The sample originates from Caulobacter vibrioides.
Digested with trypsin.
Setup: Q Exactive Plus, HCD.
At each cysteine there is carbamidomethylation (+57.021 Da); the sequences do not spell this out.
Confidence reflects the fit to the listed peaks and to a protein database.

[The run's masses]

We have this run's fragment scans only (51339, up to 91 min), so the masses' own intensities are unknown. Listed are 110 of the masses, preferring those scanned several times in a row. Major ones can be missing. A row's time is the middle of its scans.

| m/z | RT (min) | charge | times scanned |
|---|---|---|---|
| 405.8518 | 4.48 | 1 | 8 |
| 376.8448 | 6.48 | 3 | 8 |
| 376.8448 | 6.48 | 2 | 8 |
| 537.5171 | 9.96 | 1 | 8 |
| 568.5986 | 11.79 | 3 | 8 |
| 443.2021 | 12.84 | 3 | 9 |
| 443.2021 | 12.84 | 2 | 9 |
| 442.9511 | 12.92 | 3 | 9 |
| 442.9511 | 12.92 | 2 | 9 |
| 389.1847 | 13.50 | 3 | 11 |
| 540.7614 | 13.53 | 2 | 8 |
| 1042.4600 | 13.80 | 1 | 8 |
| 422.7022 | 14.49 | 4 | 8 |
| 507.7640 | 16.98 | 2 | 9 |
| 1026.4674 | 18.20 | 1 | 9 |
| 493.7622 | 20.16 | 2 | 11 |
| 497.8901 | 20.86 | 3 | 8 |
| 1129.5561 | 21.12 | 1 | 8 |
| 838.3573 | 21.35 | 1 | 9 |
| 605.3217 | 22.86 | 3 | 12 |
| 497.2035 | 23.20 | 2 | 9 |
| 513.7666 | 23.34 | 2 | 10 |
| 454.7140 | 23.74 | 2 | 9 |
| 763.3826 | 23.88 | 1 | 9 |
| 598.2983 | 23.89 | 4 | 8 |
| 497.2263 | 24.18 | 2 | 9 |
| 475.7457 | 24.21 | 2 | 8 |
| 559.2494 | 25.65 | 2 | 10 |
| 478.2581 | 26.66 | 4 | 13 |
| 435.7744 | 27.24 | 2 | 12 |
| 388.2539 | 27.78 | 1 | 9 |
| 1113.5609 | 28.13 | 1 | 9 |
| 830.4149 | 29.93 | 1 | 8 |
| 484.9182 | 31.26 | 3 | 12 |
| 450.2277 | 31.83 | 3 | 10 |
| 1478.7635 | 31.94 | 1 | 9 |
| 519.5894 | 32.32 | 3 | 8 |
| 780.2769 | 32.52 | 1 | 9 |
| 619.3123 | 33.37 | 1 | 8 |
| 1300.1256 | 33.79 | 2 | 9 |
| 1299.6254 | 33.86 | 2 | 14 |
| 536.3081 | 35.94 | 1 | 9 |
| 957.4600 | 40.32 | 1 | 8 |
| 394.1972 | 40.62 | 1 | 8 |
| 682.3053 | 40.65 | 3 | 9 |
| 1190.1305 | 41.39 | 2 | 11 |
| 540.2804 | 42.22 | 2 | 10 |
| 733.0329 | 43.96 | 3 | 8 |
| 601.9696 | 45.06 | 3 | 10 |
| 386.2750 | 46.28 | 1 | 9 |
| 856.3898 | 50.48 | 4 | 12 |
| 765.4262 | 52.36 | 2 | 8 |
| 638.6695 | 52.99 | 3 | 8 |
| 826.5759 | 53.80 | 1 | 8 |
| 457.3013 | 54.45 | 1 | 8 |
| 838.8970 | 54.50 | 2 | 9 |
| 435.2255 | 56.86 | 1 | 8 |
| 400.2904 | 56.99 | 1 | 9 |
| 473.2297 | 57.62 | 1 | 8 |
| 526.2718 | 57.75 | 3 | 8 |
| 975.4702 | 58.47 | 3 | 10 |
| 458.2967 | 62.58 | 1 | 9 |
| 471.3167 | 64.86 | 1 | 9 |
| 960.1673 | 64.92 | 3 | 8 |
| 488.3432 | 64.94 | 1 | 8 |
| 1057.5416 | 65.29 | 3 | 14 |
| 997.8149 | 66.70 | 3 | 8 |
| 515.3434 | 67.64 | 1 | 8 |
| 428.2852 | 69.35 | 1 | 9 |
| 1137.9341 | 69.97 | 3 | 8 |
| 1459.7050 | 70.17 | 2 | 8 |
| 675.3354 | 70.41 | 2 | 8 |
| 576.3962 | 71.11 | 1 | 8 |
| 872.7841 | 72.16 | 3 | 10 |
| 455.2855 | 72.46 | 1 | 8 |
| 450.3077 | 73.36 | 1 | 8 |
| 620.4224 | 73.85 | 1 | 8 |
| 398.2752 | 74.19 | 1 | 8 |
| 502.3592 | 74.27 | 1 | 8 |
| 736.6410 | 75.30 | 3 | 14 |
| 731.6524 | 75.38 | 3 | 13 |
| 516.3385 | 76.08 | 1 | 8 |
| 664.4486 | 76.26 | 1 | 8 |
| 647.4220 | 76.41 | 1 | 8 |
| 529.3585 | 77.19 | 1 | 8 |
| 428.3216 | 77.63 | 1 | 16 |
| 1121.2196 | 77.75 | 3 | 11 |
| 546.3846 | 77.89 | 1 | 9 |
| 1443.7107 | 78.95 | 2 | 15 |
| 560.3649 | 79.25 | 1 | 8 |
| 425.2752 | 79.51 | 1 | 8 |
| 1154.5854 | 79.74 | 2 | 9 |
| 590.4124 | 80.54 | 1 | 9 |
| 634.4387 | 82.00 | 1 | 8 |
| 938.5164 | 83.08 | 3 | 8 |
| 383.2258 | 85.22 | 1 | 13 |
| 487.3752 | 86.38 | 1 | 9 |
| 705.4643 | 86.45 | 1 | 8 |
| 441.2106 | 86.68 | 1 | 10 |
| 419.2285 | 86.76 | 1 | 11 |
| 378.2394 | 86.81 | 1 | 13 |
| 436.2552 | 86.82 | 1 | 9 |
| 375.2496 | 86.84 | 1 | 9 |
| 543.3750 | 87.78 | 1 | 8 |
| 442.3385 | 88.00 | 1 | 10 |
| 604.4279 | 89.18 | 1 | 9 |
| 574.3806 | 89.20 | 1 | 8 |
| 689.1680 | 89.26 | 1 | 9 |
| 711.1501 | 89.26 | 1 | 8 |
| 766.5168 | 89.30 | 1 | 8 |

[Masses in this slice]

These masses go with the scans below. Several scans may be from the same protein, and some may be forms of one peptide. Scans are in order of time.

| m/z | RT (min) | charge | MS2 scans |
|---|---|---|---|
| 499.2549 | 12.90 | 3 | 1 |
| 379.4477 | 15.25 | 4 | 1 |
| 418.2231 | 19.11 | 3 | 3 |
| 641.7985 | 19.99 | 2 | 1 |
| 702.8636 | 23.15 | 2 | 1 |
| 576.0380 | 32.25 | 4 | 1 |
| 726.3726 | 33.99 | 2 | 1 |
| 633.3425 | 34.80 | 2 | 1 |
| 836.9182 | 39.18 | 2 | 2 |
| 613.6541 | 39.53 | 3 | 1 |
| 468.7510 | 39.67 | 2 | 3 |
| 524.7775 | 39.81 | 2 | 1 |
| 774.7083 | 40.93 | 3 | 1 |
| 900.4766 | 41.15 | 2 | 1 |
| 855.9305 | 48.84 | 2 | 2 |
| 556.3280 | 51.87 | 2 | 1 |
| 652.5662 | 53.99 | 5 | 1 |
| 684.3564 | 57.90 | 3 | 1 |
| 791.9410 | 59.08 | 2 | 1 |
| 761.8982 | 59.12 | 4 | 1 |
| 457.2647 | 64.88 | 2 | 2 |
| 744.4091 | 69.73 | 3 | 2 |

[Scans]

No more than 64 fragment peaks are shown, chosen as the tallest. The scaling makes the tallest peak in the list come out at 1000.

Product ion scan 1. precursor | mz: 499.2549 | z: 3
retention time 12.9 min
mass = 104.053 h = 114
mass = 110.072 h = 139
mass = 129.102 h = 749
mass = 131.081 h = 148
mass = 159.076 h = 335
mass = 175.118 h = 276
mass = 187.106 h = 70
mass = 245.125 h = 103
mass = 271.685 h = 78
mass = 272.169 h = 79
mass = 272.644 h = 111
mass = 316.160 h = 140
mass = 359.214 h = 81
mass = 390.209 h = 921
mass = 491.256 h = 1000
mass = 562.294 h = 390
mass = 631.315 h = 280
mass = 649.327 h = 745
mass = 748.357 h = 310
Identified fragments: y1 +R 175.12 | y4 +GAS 390.21 | y5 +T 491.26 | y6 +A 562.29 | y7 +S 649.33 | b3 +MKV 359.21 | b8 748.36 | y2-NH3 245.13 | y3-NH3 316.16 | y6-H2O^2 272.64 | y7-H2O 631.32 | internal-TG-CO 131.08 | internal-TG 159.08 | internal-VS 187.11 | imm. M 104.05
Peptide: MKVSSTGGVSATGASR [85%]; else anything else [15%]
Protein: Flagellar assembly protein FliX (fliX, O32348)

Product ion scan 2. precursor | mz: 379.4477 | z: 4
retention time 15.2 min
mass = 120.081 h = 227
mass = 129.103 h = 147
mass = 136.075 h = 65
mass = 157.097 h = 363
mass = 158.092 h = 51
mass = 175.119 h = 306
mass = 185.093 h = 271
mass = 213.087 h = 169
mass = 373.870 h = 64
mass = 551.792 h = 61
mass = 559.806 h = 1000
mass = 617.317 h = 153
Identified fragments: y1 +R 175.12 | y9^2 559.81 | y10^2 +D 617.32 | b2 +SP 185.09 | y1-NH3 158.09 | a2 157.10 | internal-PD 213.09 | imm. F 120.08
Peptide: SPPDPVRDNSFKR [90%]
Protein: RNA polymerase EcfG family sigma factor sigT (sigT, A0A0H3CDS0)

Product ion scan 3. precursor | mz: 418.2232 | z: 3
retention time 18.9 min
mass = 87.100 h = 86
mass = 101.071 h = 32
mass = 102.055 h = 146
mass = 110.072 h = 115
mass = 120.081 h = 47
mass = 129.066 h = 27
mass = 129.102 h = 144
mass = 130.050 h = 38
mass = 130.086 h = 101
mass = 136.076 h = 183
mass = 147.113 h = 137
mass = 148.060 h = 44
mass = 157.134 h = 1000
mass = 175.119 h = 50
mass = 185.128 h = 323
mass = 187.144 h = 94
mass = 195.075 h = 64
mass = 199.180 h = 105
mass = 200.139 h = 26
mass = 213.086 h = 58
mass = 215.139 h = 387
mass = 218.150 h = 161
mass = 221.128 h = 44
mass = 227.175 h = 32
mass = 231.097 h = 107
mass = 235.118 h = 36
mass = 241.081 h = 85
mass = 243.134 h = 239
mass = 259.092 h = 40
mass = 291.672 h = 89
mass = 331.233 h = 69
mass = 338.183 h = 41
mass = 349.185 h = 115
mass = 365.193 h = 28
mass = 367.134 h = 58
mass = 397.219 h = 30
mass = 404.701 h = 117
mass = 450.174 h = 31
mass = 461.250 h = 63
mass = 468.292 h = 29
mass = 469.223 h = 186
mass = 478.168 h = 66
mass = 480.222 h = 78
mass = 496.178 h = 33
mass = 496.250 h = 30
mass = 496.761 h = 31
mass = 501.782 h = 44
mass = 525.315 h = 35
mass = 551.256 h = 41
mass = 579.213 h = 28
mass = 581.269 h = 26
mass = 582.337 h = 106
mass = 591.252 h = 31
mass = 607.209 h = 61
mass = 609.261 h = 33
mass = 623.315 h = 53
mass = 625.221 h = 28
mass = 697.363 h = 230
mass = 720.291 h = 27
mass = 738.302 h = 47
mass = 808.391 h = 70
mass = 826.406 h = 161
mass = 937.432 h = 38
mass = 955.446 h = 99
Identified fragments: y1 +K 147.11 | y2 +A 218.15 | y3 +I 331.23 | y4 +H 468.29 | y5 +G 525.32 | y6 +G 582.34 | y6^2 291.67 | y7 +N[+0.9840] 697.36 | y7^2 349.19 | y8 +E 826.41 | y9 +E 955.45 | b2 +AL 185.13 | y1-H2O 129.10 | y1-NH3 130.09 | y2-H2O 200.14 | y8-H2O 808.39 | y8-H2O^2 404.70 | y9-H2O 937.43 | y9-H2O^2 469.22 | a2 157.13 | internal-LI-CO 199.18 | internal-IE-CO 215.14 | internal-LI 227.18 | internal-EE-CO 231.10 | internal-EE-H2O 241.08 | internal-IE 243.13 | internal-EE 259.09 | internal-GGHI 365.19 | internal-N[+0.9840]GGH 367.13 | imm. E 102.06 | imm. H 110.07
Peptide: ALIEEN[+0.9840]GGHIAK [99%]
Protein: Small ribosomal subunit protein bS6 (rpsF, B8GVN6)

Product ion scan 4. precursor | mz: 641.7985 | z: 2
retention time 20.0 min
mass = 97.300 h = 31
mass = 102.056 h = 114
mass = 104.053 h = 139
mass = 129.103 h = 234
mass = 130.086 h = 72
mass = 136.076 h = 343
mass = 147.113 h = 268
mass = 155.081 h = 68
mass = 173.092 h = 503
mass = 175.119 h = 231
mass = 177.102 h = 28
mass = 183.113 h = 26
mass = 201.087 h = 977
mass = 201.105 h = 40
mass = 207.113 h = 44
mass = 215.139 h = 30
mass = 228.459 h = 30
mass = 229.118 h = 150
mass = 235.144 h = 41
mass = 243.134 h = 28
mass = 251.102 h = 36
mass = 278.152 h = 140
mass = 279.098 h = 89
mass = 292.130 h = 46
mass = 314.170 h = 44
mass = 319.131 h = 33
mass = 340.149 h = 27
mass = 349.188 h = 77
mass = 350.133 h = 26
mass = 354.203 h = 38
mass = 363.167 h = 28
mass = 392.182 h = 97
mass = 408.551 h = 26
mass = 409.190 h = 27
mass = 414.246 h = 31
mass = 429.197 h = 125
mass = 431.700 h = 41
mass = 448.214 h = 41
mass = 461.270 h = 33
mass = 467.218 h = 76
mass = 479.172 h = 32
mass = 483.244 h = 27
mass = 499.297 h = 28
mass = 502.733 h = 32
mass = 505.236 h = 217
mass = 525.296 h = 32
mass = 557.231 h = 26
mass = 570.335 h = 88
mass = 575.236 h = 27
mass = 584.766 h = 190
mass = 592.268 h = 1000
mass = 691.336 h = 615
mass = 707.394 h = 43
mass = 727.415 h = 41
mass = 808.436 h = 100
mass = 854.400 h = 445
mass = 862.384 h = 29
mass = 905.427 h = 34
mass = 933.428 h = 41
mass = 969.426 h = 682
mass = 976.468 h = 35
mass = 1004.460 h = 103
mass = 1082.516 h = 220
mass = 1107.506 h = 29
Identified fragments: y1 +R 175.12 | y4 +GSE 448.21 | y5 +G 505.24 | y8 +YVS 854.40 | y9 +D 969.43 | y10 +I 1082.52 | b2 +AE 201.09 | b3 +I 314.17 | b4 +D 429.20 | b6 +YV 691.34 | y6-NH3 575.24 | a2 173.09 | internal-EI-CO 215.14 | internal-ID 229.12 | internal-EI 243.13 | internal-DY-CO 251.10 | internal-DY 279.10 | internal-IDY 392.18 | imm. E 102.06 | imm. Y 136.08
Peptide: AEIDYVSGGSER [99%]
Protein: Killing protein CdzD (cdzD, A0A0H3J1I9)

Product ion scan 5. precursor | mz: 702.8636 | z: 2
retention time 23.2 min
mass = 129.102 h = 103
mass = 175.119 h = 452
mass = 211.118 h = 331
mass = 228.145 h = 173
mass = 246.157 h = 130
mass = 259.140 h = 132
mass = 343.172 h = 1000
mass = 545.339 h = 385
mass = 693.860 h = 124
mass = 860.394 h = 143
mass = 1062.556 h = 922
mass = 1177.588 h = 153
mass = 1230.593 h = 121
Identified fragments: y1 +R 175.12 | y5 545.34 | y9 1062.56 | y10 +D 1177.59 | b2 +AR 228.15 | b3 +D 343.17 | b7 860.39 | y2-NH3 259.14 | b2-NH3 211.12 | precursor-H2O^2 693.86
Peptide: ARDPYQELGVTR [90%]
Protein: DnaJ-class molecular chaperone (CCNA_02860, A0A0H3CBN0)

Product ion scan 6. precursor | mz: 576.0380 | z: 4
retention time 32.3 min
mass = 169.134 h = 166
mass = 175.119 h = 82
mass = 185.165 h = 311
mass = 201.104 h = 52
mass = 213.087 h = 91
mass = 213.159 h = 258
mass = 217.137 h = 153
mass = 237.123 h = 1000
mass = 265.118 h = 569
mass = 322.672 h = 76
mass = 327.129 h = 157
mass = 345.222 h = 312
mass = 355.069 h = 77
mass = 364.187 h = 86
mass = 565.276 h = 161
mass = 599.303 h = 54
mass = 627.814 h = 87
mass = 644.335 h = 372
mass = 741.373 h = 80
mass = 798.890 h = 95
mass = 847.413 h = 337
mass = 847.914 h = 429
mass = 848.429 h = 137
Identified fragments: y1 +R 175.12 | y3 +GL 345.22 | y6 +PSD 644.34 | y6^2 322.67 | y12^2 599.30 | y13^2 +G 627.81 | y15^2 +NI 741.37 | y16^2 +D 798.89 | y17^2 +P 847.41 | y17^3 565.28 | b2 +TY 265.12 | b3 +V 364.19 | a2 237.12 | internal-VI-CO 185.17 | internal-PD 213.09 | internal-VI 213.16 | internal-PDN 327.13 | y17^2 iso1 847.91
Peptide: TYVIMPDNIGHGGSSKPSDGLR [90%]
Protein: Homoserine O-acetyltransferase (CCNA_03309, A0A0H3CCS8)

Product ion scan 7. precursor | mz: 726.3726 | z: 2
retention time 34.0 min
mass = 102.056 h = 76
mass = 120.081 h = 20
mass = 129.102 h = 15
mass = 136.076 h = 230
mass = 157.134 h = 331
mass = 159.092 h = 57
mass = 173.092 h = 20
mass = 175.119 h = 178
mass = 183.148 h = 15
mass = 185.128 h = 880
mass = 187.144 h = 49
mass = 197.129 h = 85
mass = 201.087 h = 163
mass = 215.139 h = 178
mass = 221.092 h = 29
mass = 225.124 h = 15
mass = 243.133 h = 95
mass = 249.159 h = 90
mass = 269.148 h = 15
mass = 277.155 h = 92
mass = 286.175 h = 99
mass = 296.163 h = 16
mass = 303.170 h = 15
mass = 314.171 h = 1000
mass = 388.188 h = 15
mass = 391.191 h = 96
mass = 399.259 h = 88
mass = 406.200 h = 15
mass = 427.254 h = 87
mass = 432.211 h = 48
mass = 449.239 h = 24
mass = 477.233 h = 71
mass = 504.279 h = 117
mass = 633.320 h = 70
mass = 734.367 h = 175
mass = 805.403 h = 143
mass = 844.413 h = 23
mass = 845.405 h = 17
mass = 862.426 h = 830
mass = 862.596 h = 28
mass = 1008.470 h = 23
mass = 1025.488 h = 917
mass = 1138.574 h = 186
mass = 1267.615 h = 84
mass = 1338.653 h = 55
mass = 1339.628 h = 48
Identified fragments: y1 +R 175.12 | y3 +SE 391.19 | y4 +I 504.28 | y5 +E 633.32 | y6 +T 734.37 | y7 +A 805.40 | y8 +G 862.43 | y9 +Y 1025.49 | y10 +I 1138.57 | y11 +E 1267.62 | y12 +A 1338.65 | b2 +IA 185.13 | b3 +E 314.17 | b4 +I 427.25 | y8-H2O 844.41 | y8-NH3 845.41 | y9-NH3 1008.47 | b3-H2O 296.16 | a2 157.13 | a3 286.18 | a4 399.26 | internal-AT 173.09 | internal-AE 201.09 | internal-EI-CO 215.14 | internal-YG 221.09 | internal-EI-H2O 225.12 | internal-EI 243.13 | internal-IY-CO 249.16 | internal-IY 277.16 | internal-EIY-H2O 388.19 | internal-EIY 406.20 | internal-AEIY 477.23 | imm. E 102.06 | imm. Y 136.08
Peptide: IAEIYGATEISER [99%]
Protein: CTP synthase (pyrG, B8GW64)

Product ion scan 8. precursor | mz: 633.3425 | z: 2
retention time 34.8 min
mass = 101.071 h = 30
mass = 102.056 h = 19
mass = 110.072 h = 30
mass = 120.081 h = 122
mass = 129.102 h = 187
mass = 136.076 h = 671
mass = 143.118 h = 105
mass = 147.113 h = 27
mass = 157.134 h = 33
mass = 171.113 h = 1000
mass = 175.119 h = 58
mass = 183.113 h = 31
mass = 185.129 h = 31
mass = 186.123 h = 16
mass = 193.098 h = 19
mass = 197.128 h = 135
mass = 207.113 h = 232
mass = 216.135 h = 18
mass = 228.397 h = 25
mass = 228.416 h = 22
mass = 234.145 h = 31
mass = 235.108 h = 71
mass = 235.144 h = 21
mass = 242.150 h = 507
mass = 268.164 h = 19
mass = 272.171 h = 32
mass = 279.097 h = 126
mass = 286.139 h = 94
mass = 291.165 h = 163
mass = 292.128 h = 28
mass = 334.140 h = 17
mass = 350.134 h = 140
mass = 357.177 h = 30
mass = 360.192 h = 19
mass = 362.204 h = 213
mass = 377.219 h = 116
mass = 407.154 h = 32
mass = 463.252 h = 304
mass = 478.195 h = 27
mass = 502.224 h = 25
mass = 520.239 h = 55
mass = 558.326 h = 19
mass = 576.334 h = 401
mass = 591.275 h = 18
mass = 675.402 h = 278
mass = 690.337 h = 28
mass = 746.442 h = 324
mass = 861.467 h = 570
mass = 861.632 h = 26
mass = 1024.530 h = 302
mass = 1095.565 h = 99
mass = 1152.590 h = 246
Identified fragments: y1 +K 147.11 | y2 +S 234.15 | y3 +G 291.17 | y4 +A 362.20 | y5 +T 463.25 | y6 +L 576.33 | y7 +V 675.40 | y8 +A 746.44 | y9 +D 861.47 | y10 +Y 1024.53 | y11 +A 1095.57 | y12 +G 1152.59 | b2 +LG 171.11 | b3 +A 242.15 | b5 +YD 520.24 | b6 +A 591.28 | y1-H2O 129.10 | y2-H2O 216.14 | y6-H2O 558.33 | b5-H2O 502.22 | a2 143.12 | internal-AY-CO 207.11 | internal-AY 235.11 | internal-YD 279.10 | internal-DAV 286.14 | internal-GAY 292.13 | internal-AYD 350.13 | internal-GAYD 407.15 | imm. Y 136.08
Peptide: LGAYDAVLTAGSK [99%]
Protein: CTP synthase (pyrG, B8GW64)

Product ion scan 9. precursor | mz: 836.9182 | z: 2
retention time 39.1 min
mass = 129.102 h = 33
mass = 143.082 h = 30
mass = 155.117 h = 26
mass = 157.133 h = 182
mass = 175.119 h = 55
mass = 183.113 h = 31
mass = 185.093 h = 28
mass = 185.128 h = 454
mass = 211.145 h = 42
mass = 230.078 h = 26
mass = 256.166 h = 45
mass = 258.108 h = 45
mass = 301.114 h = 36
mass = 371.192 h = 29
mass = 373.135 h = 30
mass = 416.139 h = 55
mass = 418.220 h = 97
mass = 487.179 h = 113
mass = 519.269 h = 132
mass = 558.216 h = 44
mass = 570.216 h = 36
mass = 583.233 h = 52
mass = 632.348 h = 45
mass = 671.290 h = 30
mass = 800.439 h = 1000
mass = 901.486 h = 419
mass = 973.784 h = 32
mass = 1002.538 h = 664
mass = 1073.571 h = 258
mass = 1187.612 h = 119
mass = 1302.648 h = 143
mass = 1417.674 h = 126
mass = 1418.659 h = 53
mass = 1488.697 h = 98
Identified fragments: y1 +R 175.12 | y3 +GW 418.22 | y4 +T 519.27 | y5 +L 632.35 | y7 +PA 800.44 | y8 +T 901.49 | y9 +T 1002.54 | y10 +A 1073.57 | y11 +N 1187.61 | y12 +D 1302.65 | y13 +D 1417.67 | y14 +A 1488.70 | b2 +IA 185.13 | b3 +A 256.17 | b4 +D 371.19 | b7 +DNA 671.29 | b6-NH3 583.23 | a2 157.13 | internal-AA 143.08 | internal-DN 230.08 | internal-AAD 258.11 | internal-DNA 301.11 | internal-AADD 373.14 | internal-ADDN 416.14
Peptide: IAADDNATTPALTGWR [99%]
Protein: Ribonuclease D (rnd, A0A0H3CAA2)

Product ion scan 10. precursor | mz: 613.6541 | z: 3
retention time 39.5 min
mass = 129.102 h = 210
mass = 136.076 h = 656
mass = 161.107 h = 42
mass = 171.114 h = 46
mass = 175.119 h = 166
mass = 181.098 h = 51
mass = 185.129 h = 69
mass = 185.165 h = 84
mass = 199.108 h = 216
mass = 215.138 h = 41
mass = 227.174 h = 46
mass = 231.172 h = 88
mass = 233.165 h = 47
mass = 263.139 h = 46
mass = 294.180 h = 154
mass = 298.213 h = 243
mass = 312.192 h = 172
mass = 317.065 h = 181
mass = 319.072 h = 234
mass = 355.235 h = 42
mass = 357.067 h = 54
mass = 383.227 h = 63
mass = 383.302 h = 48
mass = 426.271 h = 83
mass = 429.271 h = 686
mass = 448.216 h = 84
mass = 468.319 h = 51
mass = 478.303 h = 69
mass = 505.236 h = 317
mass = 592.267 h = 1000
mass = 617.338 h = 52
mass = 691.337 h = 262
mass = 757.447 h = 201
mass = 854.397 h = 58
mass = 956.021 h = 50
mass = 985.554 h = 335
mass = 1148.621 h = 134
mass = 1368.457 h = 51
Relative to scan 4, the neutral mass is about 556.36 Da heavier. Recurring here: that scan's y1, y4, y5 and y8. Shifted by that mass: scan 4's b2 to 757.45 (b7 here), b4 to 985.55 (b9 here).
Identified fragments: y1 +R 175.12 | y4 +GSE 448.22 | y5 +G 505.24 | y6 +S 592.27 | y7 +V 691.34 | y8 +Y 854.40 | b7 757.45 | b9 +ID 985.55 | b10 +Y 1148.62 | b4-H2O 426.27 | internal-LA 185.13 | internal-TL 215.14 | internal-YV 263.14 | internal-TLTL 429.27 | imm. Y 136.08
Peptide: KTLTLAEIDYVSGGSER [90%]
Protein: Killing protein CdzD (cdzD, A0A0H3J1I9)

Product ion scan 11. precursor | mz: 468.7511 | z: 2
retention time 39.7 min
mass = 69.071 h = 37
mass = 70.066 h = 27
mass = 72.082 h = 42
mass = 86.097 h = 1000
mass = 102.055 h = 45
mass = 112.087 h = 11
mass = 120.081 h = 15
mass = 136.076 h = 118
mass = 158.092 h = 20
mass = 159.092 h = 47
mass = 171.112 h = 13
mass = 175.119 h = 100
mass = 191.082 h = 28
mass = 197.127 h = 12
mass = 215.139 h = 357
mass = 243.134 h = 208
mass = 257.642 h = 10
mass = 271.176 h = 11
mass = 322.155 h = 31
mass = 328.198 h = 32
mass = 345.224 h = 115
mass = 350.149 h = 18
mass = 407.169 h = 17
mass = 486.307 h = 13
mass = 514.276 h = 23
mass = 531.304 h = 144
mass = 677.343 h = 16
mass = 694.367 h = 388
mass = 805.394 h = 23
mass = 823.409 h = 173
Identified fragments: y1 +R 175.12 | y3 +GL 345.22 | y4 +W 531.30 | y5 +Y 694.37 | y6 +E 823.41 | b2 +IE 243.13 | y1-NH3 158.09 | y2-NH3 271.18 | y3-NH3 328.20 | y4-NH3 514.28 | y4-NH3^2 257.64 | y5-NH3 677.34 | y6-H2O 805.39 | a2 215.14 | internal-GL 171.11 | internal-YW-CO 322.16 | internal-YW 350.15 | internal-YWG 407.17 | imm. L/I 86.10 | imm. E 102.06 | imm. R-NH3 112.09 | imm. Y 136.08 | imm. W 159.09
Peptide: IEYWGLR [99%]
Protein: Small ribosomal subunit protein bS6 (rpsF, B8GVN6)

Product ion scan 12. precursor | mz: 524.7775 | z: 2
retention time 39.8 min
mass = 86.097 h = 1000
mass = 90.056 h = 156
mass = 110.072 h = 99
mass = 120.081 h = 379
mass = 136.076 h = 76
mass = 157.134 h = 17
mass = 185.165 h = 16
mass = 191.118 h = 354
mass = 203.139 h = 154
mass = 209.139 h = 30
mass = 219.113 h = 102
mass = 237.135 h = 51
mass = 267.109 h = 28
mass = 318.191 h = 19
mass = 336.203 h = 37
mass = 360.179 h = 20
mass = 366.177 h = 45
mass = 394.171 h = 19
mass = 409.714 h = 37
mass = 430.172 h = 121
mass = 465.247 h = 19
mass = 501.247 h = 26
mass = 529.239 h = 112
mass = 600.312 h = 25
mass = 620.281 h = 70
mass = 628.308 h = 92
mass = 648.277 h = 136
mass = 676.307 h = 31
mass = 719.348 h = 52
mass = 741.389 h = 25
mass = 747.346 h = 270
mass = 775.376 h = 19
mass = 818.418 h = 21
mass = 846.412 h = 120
Identified fragments: y1 +A 90.06 | y2 +I 203.14 | b2 +AF 219.11 | b5 +YEH 648.28 | b6 +V 747.35 | b7 +V 846.41 | a2 191.12 | a5 620.28 | a6 719.35 | a7 818.42 | internal-HV-CO 209.14 | internal-HV 237.14 | internal-EH 267.11 | internal-HVV 336.20 | internal-EHV 366.18 | internal-YEH 430.17 | internal-EHVV 465.25 | internal-YEHV 529.24 | imm. L/I 86.10 | imm. H 110.07 | imm. F 120.08 | imm. Y 136.08
Peptide: AFYEHVVIA [95%]
Protein: Small ribosomal subunit protein bS6 (rpsF, B8GVN6)

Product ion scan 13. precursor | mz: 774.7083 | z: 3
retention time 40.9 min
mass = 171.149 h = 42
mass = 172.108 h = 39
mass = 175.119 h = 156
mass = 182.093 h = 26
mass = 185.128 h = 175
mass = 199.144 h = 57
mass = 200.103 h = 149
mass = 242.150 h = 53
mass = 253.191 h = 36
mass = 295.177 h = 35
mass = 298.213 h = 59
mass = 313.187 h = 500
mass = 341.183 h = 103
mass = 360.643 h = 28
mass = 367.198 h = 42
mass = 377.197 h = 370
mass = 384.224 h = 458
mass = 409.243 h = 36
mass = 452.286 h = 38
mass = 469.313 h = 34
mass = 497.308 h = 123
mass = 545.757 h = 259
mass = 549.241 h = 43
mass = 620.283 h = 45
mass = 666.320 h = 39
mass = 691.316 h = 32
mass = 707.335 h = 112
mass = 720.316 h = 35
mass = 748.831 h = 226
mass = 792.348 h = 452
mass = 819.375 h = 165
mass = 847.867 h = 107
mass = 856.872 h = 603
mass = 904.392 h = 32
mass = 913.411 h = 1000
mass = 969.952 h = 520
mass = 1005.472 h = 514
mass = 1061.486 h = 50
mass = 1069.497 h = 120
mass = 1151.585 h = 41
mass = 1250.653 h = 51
Identified fragments: y1 +R 175.12 | y3 +AM 377.20 | y5 +GD 549.24 | y6 +A 620.28 | y7 +A 691.32 | y9 +GA 819.38 | y11^2 +RD 545.76 | y14^2 +AYD 720.32 | y15^2 +G 748.83 | y16^2 +S 792.35 | y17^2 +E 856.87 | y18^2 +L 913.41 | y19^2 +I 969.95 | y20^2 +A 1005.47 | y21^2 +Q 1069.50 | b2 +AL 185.13 | b3 +Q 313.19 | b4 +A 384.22 | b5 +I 497.31 | y17-H2O^2 847.87 | b3-H2O 295.18 | b4-NH3 367.20 | a5 469.31 | internal-QA-CO 172.11 | internal-QA 200.10 | internal-LQ 242.15 | internal-AIL 298.21
Peptide: ALQAILESGAYDRDGAAAGDAMR [99%]
Protein: RNA polymerase EcfG family sigma factor sigT (sigT, A0A0H3CDS0)

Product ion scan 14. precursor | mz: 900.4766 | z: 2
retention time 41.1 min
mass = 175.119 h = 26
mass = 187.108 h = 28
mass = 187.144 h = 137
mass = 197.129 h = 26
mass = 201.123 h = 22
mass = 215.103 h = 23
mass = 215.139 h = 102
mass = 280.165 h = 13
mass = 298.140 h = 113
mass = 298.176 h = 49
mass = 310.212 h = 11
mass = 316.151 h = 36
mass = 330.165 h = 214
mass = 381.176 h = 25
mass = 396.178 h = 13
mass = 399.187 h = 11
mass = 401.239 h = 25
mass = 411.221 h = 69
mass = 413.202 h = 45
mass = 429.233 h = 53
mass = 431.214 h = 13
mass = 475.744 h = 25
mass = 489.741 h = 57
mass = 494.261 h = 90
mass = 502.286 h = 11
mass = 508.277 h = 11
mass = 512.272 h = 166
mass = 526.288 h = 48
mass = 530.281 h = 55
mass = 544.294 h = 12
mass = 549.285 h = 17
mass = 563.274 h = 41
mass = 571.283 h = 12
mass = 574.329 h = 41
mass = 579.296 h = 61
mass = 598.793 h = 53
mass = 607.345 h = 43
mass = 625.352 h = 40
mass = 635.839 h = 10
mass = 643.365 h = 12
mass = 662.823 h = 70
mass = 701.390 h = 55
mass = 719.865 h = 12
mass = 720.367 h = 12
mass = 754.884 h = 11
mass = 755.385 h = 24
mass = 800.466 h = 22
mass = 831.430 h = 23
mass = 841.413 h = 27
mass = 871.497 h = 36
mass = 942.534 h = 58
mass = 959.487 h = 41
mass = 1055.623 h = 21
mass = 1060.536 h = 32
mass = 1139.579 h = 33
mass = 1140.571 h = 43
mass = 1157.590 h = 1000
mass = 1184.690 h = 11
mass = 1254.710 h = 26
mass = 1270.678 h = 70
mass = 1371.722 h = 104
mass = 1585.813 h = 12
Identified fragments: y1 +R 175.12 | y5 574.33 | y7 +QE 831.43 | y9 +GA 959.49 | y10 +T 1060.54 | y11 +P 1157.59 | y11^2 579.30 | y12 +I 1270.68 | y12^2 635.84 | y13 +T 1371.72 | y15 +DV 1585.81 | b2 +TI 215.14 | b3 +D 330.17 | b4 +V 429.23 | b5 +T 530.28 | b6 +I 643.37 | y11-H2O 1139.58 | y11-NH3 1140.57 | b2-H2O 197.13 | b4-H2O 411.22 | b5-H2O 512.27 | b6-H2O 625.35 | a2 187.14 | a4 401.24 | a5 502.29 | internal-DV-CO 187.11 | internal-VT 201.12 | internal-DV 215.10 | internal-DVT-H2O 298.14 | internal-DVT 316.15
Peptide: TIDVTIPTGAQEGQTLR [99%]
Protein: DnaJ-class molecular chaperone (CCNA_02860, A0A0H3CBN0)

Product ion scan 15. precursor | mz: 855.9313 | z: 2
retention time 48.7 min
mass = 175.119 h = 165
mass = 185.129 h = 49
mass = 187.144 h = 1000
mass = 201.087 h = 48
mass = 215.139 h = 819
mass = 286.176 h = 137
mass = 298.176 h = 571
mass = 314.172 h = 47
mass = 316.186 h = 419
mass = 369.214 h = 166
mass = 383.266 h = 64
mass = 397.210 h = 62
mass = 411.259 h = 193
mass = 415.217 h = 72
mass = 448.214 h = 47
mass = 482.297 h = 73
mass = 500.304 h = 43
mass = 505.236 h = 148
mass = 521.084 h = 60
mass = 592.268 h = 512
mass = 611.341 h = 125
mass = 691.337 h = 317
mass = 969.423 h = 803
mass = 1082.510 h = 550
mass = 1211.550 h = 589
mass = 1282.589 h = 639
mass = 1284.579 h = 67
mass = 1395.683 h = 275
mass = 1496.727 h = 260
Compared with scan 10, this peptide measures about 128.09 Da lighter. Recurring here: that scan's y1, y4, y5, y6 and y7.
Identified fragments: y1 +R 175.12 | y4 +GSE 448.21 | y5 +G 505.24 | y6 +S 592.27 | y7 +V 691.34 | y9 +DY 969.42 | y10 +I 1082.51 | y11 +E 1211.55 | y12 +A 1282.59 | y13 +L 1395.68 | y14 +T 1496.73 | b2 +TL 215.14 | b3 +T 316.19 | b5 +LA 500.30 | b3-H2O 298.18 | b4-H2O 411.26 | b5-H2O 482.30 | b6-H2O 611.34 | a2 187.14 | internal-LA 185.13 | internal-AE 201.09 | internal-TLA 286.18 | internal-LAE 314.17 | internal-TLAE 415.22
Peptide: TLTLAEIDYVSGGSER [99%]
Protein: Killing protein CdzD (cdzD, A0A0H3J1I9)

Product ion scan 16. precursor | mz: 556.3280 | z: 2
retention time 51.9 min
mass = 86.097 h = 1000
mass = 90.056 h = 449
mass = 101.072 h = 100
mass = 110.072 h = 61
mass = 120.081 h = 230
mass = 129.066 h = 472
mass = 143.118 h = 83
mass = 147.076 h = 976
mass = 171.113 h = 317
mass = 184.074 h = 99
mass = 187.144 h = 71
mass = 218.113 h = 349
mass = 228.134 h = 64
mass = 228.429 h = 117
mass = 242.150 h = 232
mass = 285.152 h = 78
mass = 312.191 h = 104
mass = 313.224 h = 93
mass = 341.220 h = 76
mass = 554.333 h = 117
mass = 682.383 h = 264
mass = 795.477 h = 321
Identified fragments: y1 +A 90.06 | y2 +G 147.08 | y3 +A 218.11 | b2 +IG 171.11 | b3 +A 242.15 | b4 +V 341.22 | b7 +GGV 554.33 | b9 +AG 682.38 | b10 +I 795.48 | y2-H2O 129.07 | a2 143.12 | a4 313.22 | internal-GAV 228.13 | imm. L/I 86.10
Peptide: IGAVGGVAGIVAGA [99%]
Protein: Killing protein CdzD (cdzD, A0A0H3J1I9)

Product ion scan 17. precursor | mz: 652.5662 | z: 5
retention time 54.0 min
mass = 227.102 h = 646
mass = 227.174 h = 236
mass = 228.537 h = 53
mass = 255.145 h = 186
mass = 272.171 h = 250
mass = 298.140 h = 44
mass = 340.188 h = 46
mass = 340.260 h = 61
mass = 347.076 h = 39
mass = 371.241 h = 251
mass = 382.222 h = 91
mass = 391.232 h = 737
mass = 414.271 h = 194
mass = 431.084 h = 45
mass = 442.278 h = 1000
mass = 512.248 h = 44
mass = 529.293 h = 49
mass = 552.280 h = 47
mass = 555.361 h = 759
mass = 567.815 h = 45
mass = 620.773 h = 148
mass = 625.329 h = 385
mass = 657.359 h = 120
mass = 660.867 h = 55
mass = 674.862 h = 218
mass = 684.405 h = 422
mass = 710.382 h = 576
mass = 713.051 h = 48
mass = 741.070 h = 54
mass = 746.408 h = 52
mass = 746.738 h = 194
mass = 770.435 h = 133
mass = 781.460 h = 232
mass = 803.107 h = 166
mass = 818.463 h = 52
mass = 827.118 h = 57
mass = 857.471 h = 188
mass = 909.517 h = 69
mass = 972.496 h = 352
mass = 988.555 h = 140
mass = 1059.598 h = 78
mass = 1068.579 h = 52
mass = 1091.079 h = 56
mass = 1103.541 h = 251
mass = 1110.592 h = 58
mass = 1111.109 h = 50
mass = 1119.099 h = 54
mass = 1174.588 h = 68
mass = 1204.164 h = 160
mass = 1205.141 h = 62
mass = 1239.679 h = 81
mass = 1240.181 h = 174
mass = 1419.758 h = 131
Identified fragments: y2 +PR 272.17 | y3 +V 371.24 | y4 +A 442.28 | y5 +L 555.36 | y6 +E 684.41 | y7 +P 781.46 | y7^2 391.23 | y9 +GA 909.52 | b2 +LI 227.17 | b3 +L 340.26 | b10^2 567.82 | b11^2 +D 625.33 | b12^2 +V 674.86 | b13 +A 1419.76 | b13^2 710.38 | b20^2 1068.58 | b21^2 +T 1119.10 | b21^3 746.41 | b23^2 +IG 1204.16 | b23^3 803.11 | b24^2 +A 1239.68 | y2-NH3 255.15 | y7-H2O^2 382.22 | b21-NH3^2 1110.59 | internal-PE 227.10 | internal-APE 298.14 | internal-PEL 340.19 | b24^2 iso1 1240.18
Peptide: LILVTDRHDADVAPLVAHAQTIGAPELAVPR [99%]
Protein: Acyl-acyl carrier protein synthetase (CCNA_01807, A0A0H3C7G6)
Further peaks fit a co-eluting peptide: MAMDSLQDPVAK, charge 2, m/z 653.31; its peaks: y4 414.27 | y6 657.36 | y7 770.44 | y8 857.47 | y9 972.50 | y10 1103.54

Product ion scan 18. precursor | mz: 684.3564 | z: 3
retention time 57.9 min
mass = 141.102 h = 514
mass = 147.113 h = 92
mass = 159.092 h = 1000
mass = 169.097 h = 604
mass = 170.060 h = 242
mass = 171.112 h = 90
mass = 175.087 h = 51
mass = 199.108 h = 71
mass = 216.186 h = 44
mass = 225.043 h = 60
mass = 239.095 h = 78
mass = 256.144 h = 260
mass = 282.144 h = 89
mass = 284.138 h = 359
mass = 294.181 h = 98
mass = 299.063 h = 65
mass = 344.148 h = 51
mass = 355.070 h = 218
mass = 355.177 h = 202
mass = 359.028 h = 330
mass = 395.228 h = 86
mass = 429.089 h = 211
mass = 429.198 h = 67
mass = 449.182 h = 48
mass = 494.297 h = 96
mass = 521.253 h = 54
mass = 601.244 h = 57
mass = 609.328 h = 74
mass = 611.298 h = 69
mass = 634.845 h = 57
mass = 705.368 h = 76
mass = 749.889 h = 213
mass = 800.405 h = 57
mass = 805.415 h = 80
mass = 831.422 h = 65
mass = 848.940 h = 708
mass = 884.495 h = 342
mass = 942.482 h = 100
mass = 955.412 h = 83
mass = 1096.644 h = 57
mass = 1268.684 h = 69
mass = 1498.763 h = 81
Identified fragments: y1 +K 147.11 | y2 +F 294.18 | y3 +T 395.23 | y4 +V 494.30 | y5 +D 609.33 | y7 +FK 884.50 | y9 +LV 1096.64 | y11 +GD 1268.68 | y11^2 634.85 | y13 +TE 1498.76 | y13^2 749.89 | y14^2 +T 800.41 | y15^2 +P 848.94 | b2 +AP 169.10 | b3 +W 355.18 | b9 955.41 | a2 141.10 | internal-PT-CO 171.11 | internal-PT 199.11 | internal-PW-CO 256.14 | internal-PW 284.14 | internal-PTTE 429.20 | internal-PTTEGD 601.24 | imm. W 159.09
Peptide: APWPTTEGDLVFKDVTFK [99%]
Protein: Homoserine O-acetyltransferase (CCNA_03309, A0A0H3CCS8)

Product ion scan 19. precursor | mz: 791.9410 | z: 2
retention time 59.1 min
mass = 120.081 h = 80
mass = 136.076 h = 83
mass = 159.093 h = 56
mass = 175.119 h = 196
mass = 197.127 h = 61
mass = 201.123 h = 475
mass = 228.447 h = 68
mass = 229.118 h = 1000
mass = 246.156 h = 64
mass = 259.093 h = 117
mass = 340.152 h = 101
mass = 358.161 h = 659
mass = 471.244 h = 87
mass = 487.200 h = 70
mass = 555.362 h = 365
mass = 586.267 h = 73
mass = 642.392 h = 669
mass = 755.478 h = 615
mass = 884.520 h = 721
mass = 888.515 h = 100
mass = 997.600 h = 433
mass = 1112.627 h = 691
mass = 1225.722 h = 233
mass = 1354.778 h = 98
Identified fragments: y1 +R 175.12 | y2 +A 246.16 | y5 +PVL 555.36 | y6 +S 642.39 | y7 +L 755.48 | y8 +E 884.52 | y9 +L 997.60 | y10 +D 1112.63 | y11 +L 1225.72 | b2 +VE 229.12 | b3 +E 358.16 | b4 +L 471.24 | b5 +D 586.27 | b3-H2O 340.15 | a2 201.12 | internal-PV 197.13 | internal-EE 259.09 | internal-EELD 487.20
Peptide: VEELDLELSPVLAR [99%]
Protein: Small ribosomal subunit protein bS6 (rpsF, B8GVN6)

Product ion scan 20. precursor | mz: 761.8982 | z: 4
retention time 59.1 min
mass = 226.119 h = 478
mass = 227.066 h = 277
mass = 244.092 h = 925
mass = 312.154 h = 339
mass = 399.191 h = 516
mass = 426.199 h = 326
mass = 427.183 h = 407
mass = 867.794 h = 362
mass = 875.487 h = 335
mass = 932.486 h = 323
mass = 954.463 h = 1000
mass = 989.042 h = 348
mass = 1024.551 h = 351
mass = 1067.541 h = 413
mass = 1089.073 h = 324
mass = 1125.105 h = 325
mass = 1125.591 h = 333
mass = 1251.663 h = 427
Identified fragments: y9 954.46 | y10 +I 1067.54 | y12 +AL 1251.66 | y16^2 875.49 | y17^2 +N 932.49 | y18^2 +L 989.04 | y19^2 +A 1024.55 | y20^2 +E 1089.07 | y24^3 867.79 | b2 +QD 244.09 | b2-NH3 227.07 | b4-H2O 426.20 | b4-NH3 427.18 | internal-PQ 226.12
Peptide: QDISPQQAEALNEQLKALIEENGGHIAK [90%]
Protein: Small ribosomal subunit protein bS6 (rpsF, B8GVN6)

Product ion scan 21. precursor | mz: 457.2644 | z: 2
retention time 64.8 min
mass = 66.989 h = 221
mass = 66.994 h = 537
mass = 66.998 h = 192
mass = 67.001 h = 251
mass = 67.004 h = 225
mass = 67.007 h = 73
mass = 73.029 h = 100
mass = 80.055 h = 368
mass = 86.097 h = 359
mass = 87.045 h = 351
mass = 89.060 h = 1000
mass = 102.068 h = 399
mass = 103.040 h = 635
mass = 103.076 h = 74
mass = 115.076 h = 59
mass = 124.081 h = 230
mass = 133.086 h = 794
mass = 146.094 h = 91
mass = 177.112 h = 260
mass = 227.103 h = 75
Identified fragments: none made
Peptide: unknown

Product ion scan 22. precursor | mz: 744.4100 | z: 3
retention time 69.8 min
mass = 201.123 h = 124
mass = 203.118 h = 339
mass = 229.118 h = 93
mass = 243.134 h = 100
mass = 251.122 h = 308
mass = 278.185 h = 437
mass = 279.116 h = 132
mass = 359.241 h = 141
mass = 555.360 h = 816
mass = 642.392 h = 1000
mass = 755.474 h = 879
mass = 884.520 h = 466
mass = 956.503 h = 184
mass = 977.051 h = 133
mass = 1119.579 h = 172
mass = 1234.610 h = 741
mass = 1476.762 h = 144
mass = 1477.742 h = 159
Compared with scan 19, this peptide measures about 648.34 Da heavier. Recurring here: scan 19's y5, y6, y7 and y8. Moved by the same mass: that scan's b4 to 1119.58 (b9 here), b5 to 1234.61 (b10 here).
Identified fragments: y3 +LAR 359.24 | y5 +PV 555.36 | y5^2 278.19 | y6 +S 642.39 | y7 +L 755.47 | y8 +E 884.52 | y17^2 977.05 | b2 +FM 279.12 | b9 1119.58 | b10 +D 1234.61 | a2 251.12 | internal-LS 201.12 | internal-VE 229.12 | internal-EL 243.13
Peptide: FMTIRVEELDLELSPVLAR [90%]
Protein: Small ribosomal subunit protein bS6 (rpsF, B8GVN6)

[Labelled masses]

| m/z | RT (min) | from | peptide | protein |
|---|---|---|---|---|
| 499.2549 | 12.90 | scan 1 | MKVSSTGGVSATGASR | fliX |
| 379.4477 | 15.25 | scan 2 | SPPDPVRDNSFKR | sigT |
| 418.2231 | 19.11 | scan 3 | ALIEEN[+0.9840]GGHIAK | rpsF |
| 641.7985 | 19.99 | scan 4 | AEIDYVSGGSER | cdzD |
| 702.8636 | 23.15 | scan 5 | ARDPYQELGVTR | DnaJ-class molecular chaperone (A0A0H3CBN0) |
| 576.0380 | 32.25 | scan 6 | TYVIMPDNIGHGGSSKPSDGLR | Homoserine O-acetyltransferase (A0A0H3CCS8) |
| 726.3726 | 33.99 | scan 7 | IAEIYGATEISER | pyrG |
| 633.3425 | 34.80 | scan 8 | LGAYDAVLTAGSK | pyrG |
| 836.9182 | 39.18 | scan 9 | IAADDNATTPALTGWR | rnd |
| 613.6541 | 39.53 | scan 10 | KTLTLAEIDYVSGGSER | cdzD |
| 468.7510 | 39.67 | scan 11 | IEYWGLR | rpsF |
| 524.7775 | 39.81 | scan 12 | AFYEHVVIA | rpsF |
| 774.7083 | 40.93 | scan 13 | ALQAILESGAYDRDGAAAGDAMR | sigT |
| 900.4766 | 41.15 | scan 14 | TIDVTIPTGAQEGQTLR | DnaJ-class molecular chaperone (A0A0H3CBN0) |
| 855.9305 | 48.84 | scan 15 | TLTLAEIDYVSGGSER | cdzD |
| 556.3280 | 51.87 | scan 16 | IGAVGGVAGIVAGA | cdzD |
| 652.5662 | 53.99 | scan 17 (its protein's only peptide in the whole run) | LILVTDRHDADVAPLVAHAQTIGAPELAVPR | Acyl-acyl carrier protein synthetase (A0A0H3C7G6) (rests on one peptide) |
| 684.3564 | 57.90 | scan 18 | APWPTTEGDLVFKDVTFK | Homoserine O-acetyltransferase (A0A0H3CCS8) |
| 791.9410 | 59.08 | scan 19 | VEELDLELSPVLAR | rpsF |
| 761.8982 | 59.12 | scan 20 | QDISPQQAEALNEQLKALIEENGGHIAK | rpsF |
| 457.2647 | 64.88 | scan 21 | unassigned | - |
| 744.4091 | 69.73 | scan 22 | FMTIRVEELDLELSPVLAR | rpsF |

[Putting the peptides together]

- Scans 2 and 13: 2 peptides of RNA polymerase EcfG family sigma factor sigT (sigT, A0A0H3CDS0). These scans cover residues 9-21 and 166-188 of its 201 residues.
- Scans 3, 11, 12, 19, 20 and 22: 6 peptides of Small ribosomal subunit protein bS6 (rpsF, B8GVN6). These scans cover residues 2-10, 12-46 and 88-106 of its 126 residues.
- Scans 4, 10, 15 and 16: 4 peptides of Killing protein CdzD (cdzD, A0A0H3J1I9). These scans cover residues 2-18 and 50-63 of its 84 residues.
- Scans 5 and 14: 2 peptides of DnaJ-class molecular chaperone (CCNA_02860, A0A0H3CBN0). These scans cover residues 2-13 and 173-189 of its 314 residues.
- Scans 6 and 18: 2 peptides of Homoserine O-acetyltransferase (CCNA_03309, A0A0H3CCS8). These scans cover residues 26-43 and 107-128 of its 358 residues.
- Scans 7 and 8: 2 peptides of CTP synthase (pyrG, B8GW64). These scans cover residues 448-473 of its 550 residues.